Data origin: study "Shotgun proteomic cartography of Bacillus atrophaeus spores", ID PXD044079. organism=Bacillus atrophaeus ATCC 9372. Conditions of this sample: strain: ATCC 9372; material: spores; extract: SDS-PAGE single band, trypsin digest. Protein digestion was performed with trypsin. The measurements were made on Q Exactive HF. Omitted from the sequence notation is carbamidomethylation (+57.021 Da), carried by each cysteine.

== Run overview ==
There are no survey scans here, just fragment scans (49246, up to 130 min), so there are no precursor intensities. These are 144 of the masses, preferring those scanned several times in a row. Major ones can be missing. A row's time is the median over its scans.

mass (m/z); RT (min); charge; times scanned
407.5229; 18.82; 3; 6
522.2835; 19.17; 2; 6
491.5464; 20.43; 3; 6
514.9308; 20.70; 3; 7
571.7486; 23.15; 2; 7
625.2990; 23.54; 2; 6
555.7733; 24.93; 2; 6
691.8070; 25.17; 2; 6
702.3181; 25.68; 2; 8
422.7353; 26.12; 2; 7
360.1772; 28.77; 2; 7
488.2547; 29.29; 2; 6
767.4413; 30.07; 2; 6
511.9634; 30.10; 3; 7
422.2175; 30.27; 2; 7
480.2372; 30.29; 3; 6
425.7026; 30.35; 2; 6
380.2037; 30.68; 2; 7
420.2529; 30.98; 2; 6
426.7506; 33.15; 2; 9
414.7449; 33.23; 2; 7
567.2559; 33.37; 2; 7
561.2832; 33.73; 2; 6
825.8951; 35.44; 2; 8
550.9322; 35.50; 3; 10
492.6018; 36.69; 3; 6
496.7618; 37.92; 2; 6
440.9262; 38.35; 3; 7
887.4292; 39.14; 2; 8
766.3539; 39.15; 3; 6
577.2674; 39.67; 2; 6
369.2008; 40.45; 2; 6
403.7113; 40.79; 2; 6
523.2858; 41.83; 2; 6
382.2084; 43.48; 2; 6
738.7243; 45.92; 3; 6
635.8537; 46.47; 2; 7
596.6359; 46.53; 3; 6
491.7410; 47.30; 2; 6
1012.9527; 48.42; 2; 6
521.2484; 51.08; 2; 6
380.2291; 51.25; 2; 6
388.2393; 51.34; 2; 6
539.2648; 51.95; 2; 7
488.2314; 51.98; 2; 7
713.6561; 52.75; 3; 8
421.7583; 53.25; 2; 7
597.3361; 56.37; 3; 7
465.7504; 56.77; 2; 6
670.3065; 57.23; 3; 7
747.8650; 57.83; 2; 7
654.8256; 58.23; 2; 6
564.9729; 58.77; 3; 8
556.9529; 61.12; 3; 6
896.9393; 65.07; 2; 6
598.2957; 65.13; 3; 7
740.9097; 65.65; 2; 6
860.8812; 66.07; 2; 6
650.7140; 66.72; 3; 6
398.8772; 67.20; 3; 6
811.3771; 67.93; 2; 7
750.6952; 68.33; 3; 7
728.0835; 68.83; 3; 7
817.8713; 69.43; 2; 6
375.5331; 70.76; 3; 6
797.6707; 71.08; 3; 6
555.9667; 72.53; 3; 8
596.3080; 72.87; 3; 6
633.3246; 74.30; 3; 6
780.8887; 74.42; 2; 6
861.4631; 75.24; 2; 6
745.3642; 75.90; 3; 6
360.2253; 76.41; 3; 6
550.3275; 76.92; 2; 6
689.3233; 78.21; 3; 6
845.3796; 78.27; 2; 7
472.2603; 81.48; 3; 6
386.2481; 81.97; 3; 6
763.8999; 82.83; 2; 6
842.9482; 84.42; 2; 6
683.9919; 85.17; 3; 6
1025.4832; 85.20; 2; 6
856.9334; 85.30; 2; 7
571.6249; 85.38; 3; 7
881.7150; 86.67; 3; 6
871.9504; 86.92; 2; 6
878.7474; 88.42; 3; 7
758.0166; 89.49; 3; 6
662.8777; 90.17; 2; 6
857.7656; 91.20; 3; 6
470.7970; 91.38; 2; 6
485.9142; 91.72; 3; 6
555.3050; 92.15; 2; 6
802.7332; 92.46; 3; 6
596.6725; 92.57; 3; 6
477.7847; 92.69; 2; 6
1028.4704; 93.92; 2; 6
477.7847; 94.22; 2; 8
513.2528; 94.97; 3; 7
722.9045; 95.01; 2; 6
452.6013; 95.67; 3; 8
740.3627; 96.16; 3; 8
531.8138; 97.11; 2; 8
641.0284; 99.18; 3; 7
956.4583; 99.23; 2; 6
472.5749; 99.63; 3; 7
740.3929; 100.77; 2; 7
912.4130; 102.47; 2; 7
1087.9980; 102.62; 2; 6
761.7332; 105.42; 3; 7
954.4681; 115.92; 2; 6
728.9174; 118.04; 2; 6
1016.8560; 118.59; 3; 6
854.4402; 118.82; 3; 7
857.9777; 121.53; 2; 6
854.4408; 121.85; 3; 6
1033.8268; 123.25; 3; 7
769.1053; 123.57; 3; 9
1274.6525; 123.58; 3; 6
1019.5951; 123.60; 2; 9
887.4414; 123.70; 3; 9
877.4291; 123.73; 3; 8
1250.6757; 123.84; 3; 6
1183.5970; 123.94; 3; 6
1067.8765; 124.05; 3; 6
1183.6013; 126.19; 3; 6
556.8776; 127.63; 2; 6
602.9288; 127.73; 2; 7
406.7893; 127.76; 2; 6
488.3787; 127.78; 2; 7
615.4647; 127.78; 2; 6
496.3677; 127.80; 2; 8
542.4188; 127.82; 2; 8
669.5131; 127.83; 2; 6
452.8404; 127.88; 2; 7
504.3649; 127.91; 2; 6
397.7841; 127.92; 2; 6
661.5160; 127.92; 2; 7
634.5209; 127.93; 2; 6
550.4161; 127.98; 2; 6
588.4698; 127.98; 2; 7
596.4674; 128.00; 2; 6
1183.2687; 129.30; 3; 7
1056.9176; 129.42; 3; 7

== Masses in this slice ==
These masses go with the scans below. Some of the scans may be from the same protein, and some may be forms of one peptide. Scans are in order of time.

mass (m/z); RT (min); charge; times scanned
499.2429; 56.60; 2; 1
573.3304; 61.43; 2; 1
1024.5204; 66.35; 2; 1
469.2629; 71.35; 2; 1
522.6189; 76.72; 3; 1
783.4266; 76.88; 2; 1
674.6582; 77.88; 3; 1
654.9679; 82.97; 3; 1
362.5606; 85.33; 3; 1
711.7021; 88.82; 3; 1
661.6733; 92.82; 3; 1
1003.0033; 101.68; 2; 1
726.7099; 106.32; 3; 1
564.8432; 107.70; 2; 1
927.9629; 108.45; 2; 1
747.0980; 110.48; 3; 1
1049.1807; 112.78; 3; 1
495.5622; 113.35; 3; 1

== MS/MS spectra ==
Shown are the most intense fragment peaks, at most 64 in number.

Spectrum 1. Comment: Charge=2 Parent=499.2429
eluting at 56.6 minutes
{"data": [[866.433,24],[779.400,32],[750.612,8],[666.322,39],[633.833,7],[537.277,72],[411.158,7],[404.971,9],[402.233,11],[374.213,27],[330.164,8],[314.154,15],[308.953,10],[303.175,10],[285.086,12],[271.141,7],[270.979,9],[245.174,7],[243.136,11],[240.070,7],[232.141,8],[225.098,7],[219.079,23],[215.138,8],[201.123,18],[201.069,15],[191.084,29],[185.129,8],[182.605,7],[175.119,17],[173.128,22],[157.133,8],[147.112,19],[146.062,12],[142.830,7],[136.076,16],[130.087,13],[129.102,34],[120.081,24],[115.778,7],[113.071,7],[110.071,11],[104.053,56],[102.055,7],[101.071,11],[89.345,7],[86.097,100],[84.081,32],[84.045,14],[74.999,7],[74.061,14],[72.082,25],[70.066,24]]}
Matches:
* MSLEYAAGR | confident, 99%
Source protein: isochorismatase (BATR1942_13805, A0ABM5M0K0)
Peaks accounted for:
imm E-18	84.045
imm L/I	86.097
imm E	102.055
imm M	104.053
imm Y	136.076
SL-28 internal	173.128
y1	175.119
a2	191.084
b2-18	201.069
SL internal	201.123
LE-28 internal	215.138
b2	219.079
y2	232.141
LE internal	243.136
y3	303.175
b3-18	314.154
SLE internal	330.164
y4	374.213
y5	537.277
y6	666.322
y7	779.400
y8	866.433

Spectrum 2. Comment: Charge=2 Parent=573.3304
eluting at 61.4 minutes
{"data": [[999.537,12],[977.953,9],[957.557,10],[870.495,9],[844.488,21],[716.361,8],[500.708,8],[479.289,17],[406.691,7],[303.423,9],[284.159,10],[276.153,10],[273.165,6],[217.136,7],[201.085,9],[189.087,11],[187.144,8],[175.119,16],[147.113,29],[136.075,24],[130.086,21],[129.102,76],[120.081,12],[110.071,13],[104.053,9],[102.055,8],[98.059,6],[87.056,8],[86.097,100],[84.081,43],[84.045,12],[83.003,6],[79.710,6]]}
Matches:
* STLADRILEK | fairly confident, 90%
Source protein: Elongation factor 4 (lepA, A0ABM5LZF6)
Peaks accounted for:
imm E-18	84.045
imm K-17	84.081
imm L/I	86.097
imm E	102.055
y1-18	129.102
y1-17	130.086
y1	147.113
b2	189.087
y2	276.153
b3-18	284.159
y8^2+	479.289
y7	844.488
b8	870.495
y8	957.557
b9	999.537

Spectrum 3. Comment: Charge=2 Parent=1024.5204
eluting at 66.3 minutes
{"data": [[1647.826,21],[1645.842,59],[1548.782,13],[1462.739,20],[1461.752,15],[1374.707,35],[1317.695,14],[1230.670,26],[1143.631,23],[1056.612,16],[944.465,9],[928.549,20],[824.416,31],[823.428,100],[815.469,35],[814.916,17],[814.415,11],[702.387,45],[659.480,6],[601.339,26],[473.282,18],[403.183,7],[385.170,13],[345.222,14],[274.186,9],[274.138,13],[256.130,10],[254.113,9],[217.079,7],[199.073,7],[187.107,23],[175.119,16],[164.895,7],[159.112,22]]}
Matches:
* SVSEPSSGSSSQLLTQQAVR | confident, 99%
Source protein: isochorismatase (BATR1942_13805, A0ABM5M0K0)
Peaks accounted for:
a2	159.112
y1	175.119
b2	187.107
SE-18 internal	199.073
SE internal	217.079
b3-18	256.130
b3	274.138
y2	274.186
y3	345.222
b4-18	385.170
b4	403.183
y4	473.282
y5	601.339
y6	702.387
y16-18^2+	814.415
y16-17^2+	814.916
y7	815.469
y16^2+	823.428
y8	928.549
y9	1056.612
y10	1143.631
y11	1230.670
y12	1317.695
y13	1374.707
y14	1461.752
y15	1548.782
y16	1645.842

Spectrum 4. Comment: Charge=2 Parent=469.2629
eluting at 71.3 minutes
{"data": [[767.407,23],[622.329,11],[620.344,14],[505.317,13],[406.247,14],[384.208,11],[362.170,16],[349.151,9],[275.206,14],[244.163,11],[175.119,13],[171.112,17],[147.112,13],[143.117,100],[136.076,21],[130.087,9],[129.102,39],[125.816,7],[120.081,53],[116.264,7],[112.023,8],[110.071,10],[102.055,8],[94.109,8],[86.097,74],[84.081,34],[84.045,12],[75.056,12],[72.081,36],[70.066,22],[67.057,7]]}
Matches:
* GIFDVMKK | confident, 99%
Source protein: adenine deaminase (BATR1942_00810, A0ABM5LTD1)
Peaks accounted for:
imm V	72.081
imm K-17	84.081
imm L/I	86.097
imm F	120.081
y1-18	129.102
y1-17	130.087
a2	143.117
y1	147.112
b2	171.112
y2	275.206
FDV internal	362.170
y6^2+	384.208
y3	406.247
y4	505.317
y5	620.344
y6	767.407

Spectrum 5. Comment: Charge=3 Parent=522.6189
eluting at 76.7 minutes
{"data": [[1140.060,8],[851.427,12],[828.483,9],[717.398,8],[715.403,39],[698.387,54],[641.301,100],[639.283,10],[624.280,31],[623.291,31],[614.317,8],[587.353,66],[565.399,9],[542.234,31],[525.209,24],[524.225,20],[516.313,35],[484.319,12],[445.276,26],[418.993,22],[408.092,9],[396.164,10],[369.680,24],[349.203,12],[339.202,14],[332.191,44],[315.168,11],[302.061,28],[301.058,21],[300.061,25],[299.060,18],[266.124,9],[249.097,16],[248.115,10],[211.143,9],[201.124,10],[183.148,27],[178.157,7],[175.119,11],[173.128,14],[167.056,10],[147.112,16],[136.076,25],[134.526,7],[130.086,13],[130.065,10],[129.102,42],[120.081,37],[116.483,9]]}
Matches:
* QHFEVPIQAAIGQK | confident, 99%
Source protein: Elongation factor 4 (lepA, A0ABM5LZF6)
Peaks accounted for:
imm F	120.081
y1-18	129.102
y1-17	130.086
y1	147.112
PI-28 internal	183.148
PI internal	211.143
b2-18	248.115
b2-17	249.097
b2	266.124
y3-17	315.168
y3	332.191
PIQ internal	339.202
b6^2+	369.680
b3-17	396.164
y4	445.276
y5	516.313
b4-18	524.225
b4-17	525.209
b4	542.234
y6	587.353
b5-18	623.291
b5-17	624.280
b5	641.301
y7-17	698.387
y7	715.403
y8	828.483
b7	851.427

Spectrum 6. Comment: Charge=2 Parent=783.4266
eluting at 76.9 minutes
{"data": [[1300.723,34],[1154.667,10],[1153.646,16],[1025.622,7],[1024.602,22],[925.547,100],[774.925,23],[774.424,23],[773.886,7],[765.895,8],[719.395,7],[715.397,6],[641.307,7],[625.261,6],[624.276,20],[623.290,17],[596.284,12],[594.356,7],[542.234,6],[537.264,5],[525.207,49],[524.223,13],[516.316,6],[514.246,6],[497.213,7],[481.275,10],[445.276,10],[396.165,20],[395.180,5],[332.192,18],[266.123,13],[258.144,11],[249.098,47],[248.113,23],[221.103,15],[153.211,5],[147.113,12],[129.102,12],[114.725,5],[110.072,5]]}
The same neutral mass as scan 5, in a different charge state and at about the same time. Recurring here: that scan's b2, b4, b5, y1, y3, y4, y5 and y7.
Matches:
* QHFEVPIQAAIGQK | confident, 99%
Source protein: Elongation factor 4 (lepA, A0ABM5LZF6)
Peaks accounted for:
imm H	110.072
y1-18	129.102
y1	147.113
b2-18	248.113
b2-17	249.098
y2-17	258.144
b2	266.123
y3	332.192
b3-18	395.180
b3-17	396.165
y4	445.276
PIQAA internal	481.275
y5	516.316
b4-18	524.223
b4-17	525.207
b4	542.234
PIQAAI internal	594.356
b5-18	623.290
b5-17	624.276
b5	641.307
y7	715.397
y13^2+	719.395
p-18^2+	774.424
p-18^2+ 13C	774.925
y9	925.547
y10	1024.602
y11	1153.646
y12	1300.723

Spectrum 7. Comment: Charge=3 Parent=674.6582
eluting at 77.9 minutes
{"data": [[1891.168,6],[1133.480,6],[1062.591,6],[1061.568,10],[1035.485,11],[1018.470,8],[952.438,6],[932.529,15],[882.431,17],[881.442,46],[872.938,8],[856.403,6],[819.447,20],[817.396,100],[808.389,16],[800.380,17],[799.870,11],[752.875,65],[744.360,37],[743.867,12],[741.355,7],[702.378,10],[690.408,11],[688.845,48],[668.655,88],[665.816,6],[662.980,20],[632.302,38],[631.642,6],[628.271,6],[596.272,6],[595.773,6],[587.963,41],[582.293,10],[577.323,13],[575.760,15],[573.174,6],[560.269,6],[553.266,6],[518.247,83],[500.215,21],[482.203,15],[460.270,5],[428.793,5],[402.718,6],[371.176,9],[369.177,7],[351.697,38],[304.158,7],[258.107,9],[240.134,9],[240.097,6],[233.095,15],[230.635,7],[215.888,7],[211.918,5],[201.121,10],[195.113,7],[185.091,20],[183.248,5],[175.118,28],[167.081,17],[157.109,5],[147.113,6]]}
Matches:
* EMKEQLLDSMDLERER | confident, 99%
Source protein: Elongation factor 4 (lepA, A0ABM5LZF6)
Peaks accounted for:
y1-18	157.109
y1	175.118
y3^2+	230.635
a2	233.095
EQ-18 internal	240.097
EQ internal	258.107
y2	304.158
y5^2+	351.697
b3-18	371.176
b4-18	500.215
y8^2+	518.247
y9^2+	575.760
y14^3+	587.963
b5-18	628.271
y15^3+	631.642
y10^2+	632.302
p-18^3+	668.655
y11^2+	688.845
b6-18	741.355
y12-18^2+	743.867
y12-17^2+	744.360
y12^2+	752.875
y6-17	800.380
y13-18^2+	808.389
y13^2+	817.396
y14-17^2+	872.938
y14^2+	881.442
y8-17	1018.470
y8	1035.485
y9-17	1133.480

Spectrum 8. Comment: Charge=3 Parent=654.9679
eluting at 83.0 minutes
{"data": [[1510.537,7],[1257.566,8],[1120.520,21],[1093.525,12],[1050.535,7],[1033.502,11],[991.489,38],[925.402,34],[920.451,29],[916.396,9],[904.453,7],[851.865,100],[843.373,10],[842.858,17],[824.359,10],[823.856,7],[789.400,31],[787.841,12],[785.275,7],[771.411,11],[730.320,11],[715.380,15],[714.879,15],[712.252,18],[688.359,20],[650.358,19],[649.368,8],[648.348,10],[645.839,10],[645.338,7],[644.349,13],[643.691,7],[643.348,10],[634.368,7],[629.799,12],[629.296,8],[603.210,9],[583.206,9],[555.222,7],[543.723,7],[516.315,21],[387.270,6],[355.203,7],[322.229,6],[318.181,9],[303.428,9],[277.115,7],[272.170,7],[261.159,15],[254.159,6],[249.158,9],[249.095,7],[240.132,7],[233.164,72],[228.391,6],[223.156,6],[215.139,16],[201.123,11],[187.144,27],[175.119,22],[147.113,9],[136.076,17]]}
Matches:
* LFGADSDHEAMTGDEVLR | confident, 99%
Source protein: adenine deaminase (BATR1942_00810, A0ABM5LTD1)
Peaks accounted for:
y1	175.119
a2	233.164
b2	261.159
b3	318.181
y3	387.270
y4	516.315
y11^2+	629.296
y11^2+ 13C	629.799
y6	688.359
y13^2+	730.320
y7-18	771.411
y14^2+	787.841
y7	789.400
y16-18^2+	842.858
b8	843.373
y16^2+	851.865
y17-18^2+	916.396
y8	920.451
y17^2+	925.402
y9	991.489
y10	1120.520
y11	1257.566

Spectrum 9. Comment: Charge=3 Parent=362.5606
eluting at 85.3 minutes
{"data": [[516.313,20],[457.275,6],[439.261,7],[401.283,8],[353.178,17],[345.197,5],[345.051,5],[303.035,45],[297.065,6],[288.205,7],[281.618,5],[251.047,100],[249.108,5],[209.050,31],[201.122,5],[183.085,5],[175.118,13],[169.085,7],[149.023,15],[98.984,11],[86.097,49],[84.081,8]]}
Matches:
* KTNLLDILR | confident, 99%
Source protein: isochorismatase (BATR1942_13805, A0ABM5M0K0)
Peaks accounted for:
imm K-17	84.081
imm L/I	86.097
y1	175.118
y2	288.205
y3	401.283
b4-18	439.261
b4	457.275
y4	516.313

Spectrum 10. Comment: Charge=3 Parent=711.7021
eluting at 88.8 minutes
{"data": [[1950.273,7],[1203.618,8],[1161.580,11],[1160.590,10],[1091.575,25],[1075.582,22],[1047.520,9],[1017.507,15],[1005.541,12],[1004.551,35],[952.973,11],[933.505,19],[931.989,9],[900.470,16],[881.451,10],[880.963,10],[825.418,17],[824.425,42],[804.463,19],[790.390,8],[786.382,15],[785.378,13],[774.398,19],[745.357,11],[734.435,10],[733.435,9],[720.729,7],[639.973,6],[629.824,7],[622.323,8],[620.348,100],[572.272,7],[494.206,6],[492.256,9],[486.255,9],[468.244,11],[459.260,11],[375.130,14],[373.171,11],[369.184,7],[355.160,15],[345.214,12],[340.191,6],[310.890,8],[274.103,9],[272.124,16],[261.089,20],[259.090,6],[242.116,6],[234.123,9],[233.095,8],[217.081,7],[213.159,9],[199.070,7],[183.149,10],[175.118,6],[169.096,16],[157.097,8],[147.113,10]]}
Matches:
* VGDTITSAANQAAEALPGYRK | confident, 99%
Source protein: Elongation factor 4 (lepA, A0ABM5LZF6)
Peaks accounted for:
y1	147.113
b2	157.097
DT-18 internal	199.070
DT internal	217.081
b3	272.124
GDT internal	274.103
b4-18	355.160
b4	373.171
b5-18	468.244
b5	486.255
y5	620.348
y6	733.435
y16^2+	824.425
y17^2+	880.963
y8	933.505
y9	1004.551
y20^2+	1017.507
y10	1075.582
Probable second peptide in the scan: MENFIYYNPTK, 2+, precursor 710.33. Ions: b2 261.089, y3 345.214, b3 375.130, y5 622.323, y6 785.378

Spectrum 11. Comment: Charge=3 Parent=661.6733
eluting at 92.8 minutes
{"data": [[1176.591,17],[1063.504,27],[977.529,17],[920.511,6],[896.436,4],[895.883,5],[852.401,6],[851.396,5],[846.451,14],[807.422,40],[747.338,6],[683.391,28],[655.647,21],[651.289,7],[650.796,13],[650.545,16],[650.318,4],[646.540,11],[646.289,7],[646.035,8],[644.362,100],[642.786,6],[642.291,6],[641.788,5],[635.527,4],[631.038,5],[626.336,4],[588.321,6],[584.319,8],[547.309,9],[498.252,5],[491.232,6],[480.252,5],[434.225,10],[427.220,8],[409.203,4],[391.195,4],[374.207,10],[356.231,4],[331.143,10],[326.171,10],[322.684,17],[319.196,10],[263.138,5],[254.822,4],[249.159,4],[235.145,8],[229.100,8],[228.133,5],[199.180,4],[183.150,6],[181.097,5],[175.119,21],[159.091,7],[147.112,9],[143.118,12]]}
Matches:
* KLNPMVYCGLYPIDTAK | confident, 99%
Source protein: Elongation factor 4 (lepA, A0ABM5LZF6)
Peaks accounted for:
y1	147.112
LN internal	228.133
PM internal	229.100
VY-28 internal	235.145
VY internal	263.138
y3	319.196
y6^2+	322.684
PID internal	326.171
CGL internal	331.143
b3	356.231
LYP internal	374.207
PIDT internal	427.220
y4	434.225
PMVY internal	491.232
PIDTA internal	498.252
y5	547.309
b5	584.319
y6	644.362
b6	683.391
y7	807.422
b7	846.451
y8	920.511
y9	977.529
b9	1063.504
b10	1176.591

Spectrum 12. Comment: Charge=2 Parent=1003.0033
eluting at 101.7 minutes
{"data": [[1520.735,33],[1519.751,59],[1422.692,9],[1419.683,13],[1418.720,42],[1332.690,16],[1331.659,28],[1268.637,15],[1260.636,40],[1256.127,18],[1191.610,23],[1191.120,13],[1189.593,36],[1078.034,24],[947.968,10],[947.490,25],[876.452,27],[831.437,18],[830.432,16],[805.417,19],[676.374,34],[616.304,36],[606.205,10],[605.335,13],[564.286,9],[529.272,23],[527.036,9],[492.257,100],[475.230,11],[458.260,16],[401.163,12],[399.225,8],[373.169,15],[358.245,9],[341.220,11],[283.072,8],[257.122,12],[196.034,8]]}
Against scan 10, the neutral mass is about 128.09 Da lighter. Shared peaks include that scan's b4. Shifted by that mass: scan 10's y5 to 492.257 (y4 here), y6 to 605.335 (y5 here), y8 to 805.417 (y7 here), y9 to 876.452 (y8 here), y10 to 947.490 (y9 here).
Matches:
* VGDTITSAANQAAEALPGYR | confident, 99%
Source protein: Elongation factor 4 (lepA, A0ABM5LZF6)
Peaks accounted for:
AAN internal	257.122
b4	373.169
y4-17	475.230
y4	492.257
y10-18^2+	529.272
y5	605.335
y6	676.374
y7	805.417
y8	876.452
y9	947.490
y11	1189.593
y12	1260.636
y13	1331.659
y14	1418.720
y15	1519.751

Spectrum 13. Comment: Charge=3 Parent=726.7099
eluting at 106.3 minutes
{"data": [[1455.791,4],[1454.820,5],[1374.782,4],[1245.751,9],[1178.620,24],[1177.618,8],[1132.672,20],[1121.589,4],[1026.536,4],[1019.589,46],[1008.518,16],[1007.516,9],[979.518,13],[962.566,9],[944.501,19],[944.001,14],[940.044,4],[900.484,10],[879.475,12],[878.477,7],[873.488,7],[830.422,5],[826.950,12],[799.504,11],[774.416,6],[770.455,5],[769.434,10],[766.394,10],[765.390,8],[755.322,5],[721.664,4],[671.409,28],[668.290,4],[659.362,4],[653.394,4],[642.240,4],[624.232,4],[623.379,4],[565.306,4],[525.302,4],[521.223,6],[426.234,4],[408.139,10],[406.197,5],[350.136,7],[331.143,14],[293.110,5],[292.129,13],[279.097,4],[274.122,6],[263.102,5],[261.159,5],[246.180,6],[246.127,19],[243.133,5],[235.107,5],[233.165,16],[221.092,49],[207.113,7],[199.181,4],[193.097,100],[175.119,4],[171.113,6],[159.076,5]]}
Matches:
* GYASFDYELIGYKPSQLVK | confident, 99%
Source protein: Elongation factor 4 (lepA, A0ABM5LZF6)
Peaks accounted for:
AS internal	159.076
IG internal	171.113
a2	193.097
YA-28 internal	207.113
b2	221.092
YA internal	235.107
EL internal	243.133
y2	246.180
FD internal	263.102
b3-18	274.122
DY internal	279.097
b3	292.129
SFD internal	350.136
YEL internal	406.197
DYE internal	408.139
PSQL internal	426.234
DYEL internal	521.223
PSQLV internal	525.302
y11^2+	623.379
y6-18	653.394
y6	671.409
y13^2+	769.434
y7	799.504
y14^2+	826.950
y15^2+	900.484
y16^2+	944.001
y16^2+ 13C	944.501
y8	962.566
y17^2+	979.518
y9	1019.589
y10	1132.672
y11	1245.751

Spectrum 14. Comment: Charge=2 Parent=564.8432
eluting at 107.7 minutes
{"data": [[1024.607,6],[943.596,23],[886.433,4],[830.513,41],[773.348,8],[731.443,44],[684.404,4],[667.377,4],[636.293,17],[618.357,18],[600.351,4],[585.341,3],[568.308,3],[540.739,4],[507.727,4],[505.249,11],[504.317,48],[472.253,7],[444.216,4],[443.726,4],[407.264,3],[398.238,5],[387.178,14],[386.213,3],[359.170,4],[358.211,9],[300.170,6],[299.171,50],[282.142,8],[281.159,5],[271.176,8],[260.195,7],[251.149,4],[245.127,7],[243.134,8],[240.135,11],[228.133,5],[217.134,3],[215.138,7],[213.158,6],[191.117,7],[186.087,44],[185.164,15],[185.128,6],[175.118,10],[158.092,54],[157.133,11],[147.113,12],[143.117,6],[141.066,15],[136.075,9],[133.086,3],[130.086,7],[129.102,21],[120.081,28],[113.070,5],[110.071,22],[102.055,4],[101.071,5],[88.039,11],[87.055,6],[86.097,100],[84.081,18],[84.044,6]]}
Matches:
* NALVLNPFLK | confident, 99%
Source protein: adenine deaminase (BATR1942_00810, A0ABM5LTD1)
Peaks accounted for:
imm K-17	84.081
imm L/I	86.097
a1	87.055
imm F	120.081
y1-18	129.102
y1-17	130.086
y1	147.113
AL-28 internal	157.133
a2	158.092
AL internal	185.128
LV-28 internal	185.164
b2	186.087
LV internal	213.158
PF-28 internal	217.134
LN internal	228.133
PF internal	245.127
y2	260.195
a3	271.176
b3-18	281.159
b3-17	282.142
b3	299.171
PFL internal	358.211
NPF internal	359.170
b4	398.238
y3	407.264
LNPF internal	472.253
y4	504.317
y5	618.357
y6	731.443
y7	830.513
y8	943.596

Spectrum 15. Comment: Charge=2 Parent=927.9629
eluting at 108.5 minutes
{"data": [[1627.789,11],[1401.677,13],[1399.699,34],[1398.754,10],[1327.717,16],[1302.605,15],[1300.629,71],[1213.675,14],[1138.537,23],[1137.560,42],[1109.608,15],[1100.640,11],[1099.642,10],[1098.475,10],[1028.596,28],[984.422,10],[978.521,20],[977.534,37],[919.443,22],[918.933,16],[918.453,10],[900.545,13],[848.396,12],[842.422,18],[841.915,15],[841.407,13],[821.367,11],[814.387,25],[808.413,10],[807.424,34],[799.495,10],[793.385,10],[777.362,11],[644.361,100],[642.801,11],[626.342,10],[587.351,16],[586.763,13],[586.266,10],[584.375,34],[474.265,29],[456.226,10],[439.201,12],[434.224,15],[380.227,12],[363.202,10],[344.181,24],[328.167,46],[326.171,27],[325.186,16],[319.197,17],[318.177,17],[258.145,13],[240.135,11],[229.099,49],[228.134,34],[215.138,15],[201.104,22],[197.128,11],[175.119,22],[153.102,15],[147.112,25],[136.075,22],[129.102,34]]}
Relative to scan 11, the neutral mass is about 128.09 Da lighter. The peaks in common include scan 11's y1, y3, y4, y6, y7 and y9. Shifted by that mass: that scan's b5 to 456.226 (b4 here).
Matches:
* LNPMVYCGLYPIDTAK | confident, 99%
Source protein: Elongation factor 4 (lepA, A0ABM5LZF6)
Peaks accounted for:
y1-18	129.102
imm Y	136.075
y1	147.112
PM-28 internal	201.104
b2	228.134
PM internal	229.099
y3	319.197
b3	325.186
PID internal	326.171
PMV internal	328.167
y4	434.224
b4-17	439.201
b4	456.226
y6-18	626.342
y6	644.361
y7	807.424
y14^2+	814.387
p-17^2+	919.443
y9	977.534
y10	1137.560
y11	1300.629
y12	1399.699
y14	1627.789

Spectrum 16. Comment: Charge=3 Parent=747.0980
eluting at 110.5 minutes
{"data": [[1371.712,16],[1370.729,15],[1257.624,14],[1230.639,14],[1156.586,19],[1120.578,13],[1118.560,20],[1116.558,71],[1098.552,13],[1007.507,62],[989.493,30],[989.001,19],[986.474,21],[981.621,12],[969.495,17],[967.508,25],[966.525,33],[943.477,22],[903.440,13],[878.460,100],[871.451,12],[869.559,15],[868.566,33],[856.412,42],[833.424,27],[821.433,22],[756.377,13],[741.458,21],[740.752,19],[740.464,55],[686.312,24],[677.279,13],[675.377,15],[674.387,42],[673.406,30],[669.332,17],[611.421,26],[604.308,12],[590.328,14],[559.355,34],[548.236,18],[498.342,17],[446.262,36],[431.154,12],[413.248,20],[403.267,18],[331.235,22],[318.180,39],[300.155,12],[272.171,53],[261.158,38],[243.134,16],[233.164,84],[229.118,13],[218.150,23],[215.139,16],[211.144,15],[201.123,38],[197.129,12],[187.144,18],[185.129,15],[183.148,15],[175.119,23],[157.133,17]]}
Matches:
* GGASLLRDESVATLKELLIPR selected as M+1 | fairly confident, 90%
Source protein: Hydroxymethylpyrimidine/phosphomethylpyrimidine kinase (BATR1942_03500, A0ABM5LUY3)
Peaks accounted for:
y1	175.119
y2	272.171
y4	498.342
y5	611.421
y6	740.464
p-18^3+	740.752
y7	868.566
b10	986.474
b12	1156.586
b13	1257.624
b14	1370.729

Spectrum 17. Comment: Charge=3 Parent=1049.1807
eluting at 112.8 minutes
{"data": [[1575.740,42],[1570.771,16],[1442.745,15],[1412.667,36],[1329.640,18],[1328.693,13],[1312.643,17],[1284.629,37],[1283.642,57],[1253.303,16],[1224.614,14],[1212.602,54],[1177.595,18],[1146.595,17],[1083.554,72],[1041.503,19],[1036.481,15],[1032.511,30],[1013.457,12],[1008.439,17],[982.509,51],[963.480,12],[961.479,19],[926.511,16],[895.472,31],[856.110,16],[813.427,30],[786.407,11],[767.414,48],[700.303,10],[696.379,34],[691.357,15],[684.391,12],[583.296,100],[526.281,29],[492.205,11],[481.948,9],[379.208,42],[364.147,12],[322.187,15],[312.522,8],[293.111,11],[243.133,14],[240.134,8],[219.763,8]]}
Matches:
* EALEKLELNDSSLQYEAETSQALGFGFR | confident, 99%
Source protein: Elongation factor 4 (lepA, A0ABM5LZF6)
Peaks accounted for:
LE internal	243.133
YE internal	293.111
y2	322.187
YEA internal	364.147
y3	379.208
QYEA internal	492.205
y4	526.281
y5	583.296
b6	684.391
y6	696.379
y7	767.414
b7	813.427
y8	895.472
b8	926.511
y9	982.509
y10	1083.554
y11	1212.602
b11-18	1224.614
y12	1283.642
b12-17	1312.643
b12	1329.640
y13	1412.667
b13	1442.745
b14	1570.771
y14	1575.740

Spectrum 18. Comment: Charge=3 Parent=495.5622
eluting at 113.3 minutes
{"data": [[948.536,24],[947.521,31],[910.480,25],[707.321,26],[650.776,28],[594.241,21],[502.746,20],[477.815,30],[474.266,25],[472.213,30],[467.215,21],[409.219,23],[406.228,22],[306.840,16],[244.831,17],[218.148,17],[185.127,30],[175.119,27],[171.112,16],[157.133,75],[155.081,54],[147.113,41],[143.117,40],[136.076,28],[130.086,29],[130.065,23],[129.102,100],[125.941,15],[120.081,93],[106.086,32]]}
Matches:
* ALIFDSLYDAYR plus a calcium ion in place of two protons (+37.947 Da), site not determined | tentative, 40%
* something unlisted | tentative, 60%
Source protein: Elongation factor 4 (lepA, A0ABM5LZF6), if the peptide is right
Peaks accounted for:
imm F	120.081
imm Y	136.076
a2	157.133
y1	175.119
b2	185.127
y3	409.219
y9^2+	594.241
y10^2+	650.776
y11^2+	707.321

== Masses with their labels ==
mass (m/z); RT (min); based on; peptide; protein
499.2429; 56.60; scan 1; MSLEYAAGR; isochorismatase (A0ABM5M0K0)
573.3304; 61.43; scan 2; STLADRILEK; lepA
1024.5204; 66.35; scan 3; SVSEPSSGSSSQLLTQQAVR; isochorismatase (A0ABM5M0K0)
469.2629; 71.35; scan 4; GIFDVMKK; adenine deaminase (A0ABM5LTD1)
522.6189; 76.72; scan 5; QHFEVPIQAAIGQK; lepA
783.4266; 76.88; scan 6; QHFEVPIQAAIGQK; lepA
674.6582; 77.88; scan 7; EMKEQLLDSMDLERER; lepA
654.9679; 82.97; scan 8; LFGADSDHEAMTGDEVLR; adenine deaminase (A0ABM5LTD1)
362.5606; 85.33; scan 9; KTNLLDILR; isochorismatase (A0ABM5M0K0)
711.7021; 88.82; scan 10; VGDTITSAANQAAEALPGYRK; lepA
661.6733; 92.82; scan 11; KLNPMVYCGLYPIDTAK; lepA
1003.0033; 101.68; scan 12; VGDTITSAANQAAEALPGYR; lepA
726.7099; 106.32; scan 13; GYASFDYELIGYKPSQLVK; lepA
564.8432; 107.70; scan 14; NALVLNPFLK; adenine deaminase (A0ABM5LTD1)
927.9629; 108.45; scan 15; LNPMVYCGLYPIDTAK; lepA
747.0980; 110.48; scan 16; GGASLLRDESVATLKELLIPR selected as M+1; Hydroxymethylpyrimidine/phosphomethylpyrimidine kinase (A0ABM5LUY3)
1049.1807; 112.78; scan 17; EALEKLELNDSSLQYEAETSQALGFGFR; lepA
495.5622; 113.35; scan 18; ALIFDSLYDAYR and a calcium ion in place of two protons (+37.947 Da), position not fixed by the fragments (only a guess); lepA, if the peptide is right

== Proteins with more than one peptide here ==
- Scans 1, 3 and 9: 3 peptides of isochorismatase (BATR1942_13805, A0ABM5M0K0). These scans cover residues 131-139, 188-196 and 216-235 of its 311 residues.
- Scans 2, 5, 6, 7, 10, 11, 12, 13, 15 and 17: 9 peptides of Elongation factor 4 (lepA, A0ABM5LZF6). These scans cover residues 28-37, 45-60, 280-316, 322-349, 475-493 and 533-546 of its 611 residues. Scan 18 may belong here too.
- Scans 4, 8 and 14: 3 peptides of adenine deaminase (BATR1942_00810, A0ABM5LTD1). These scans cover residues 32-41, 224-241 and 564-571 of its 580 residues.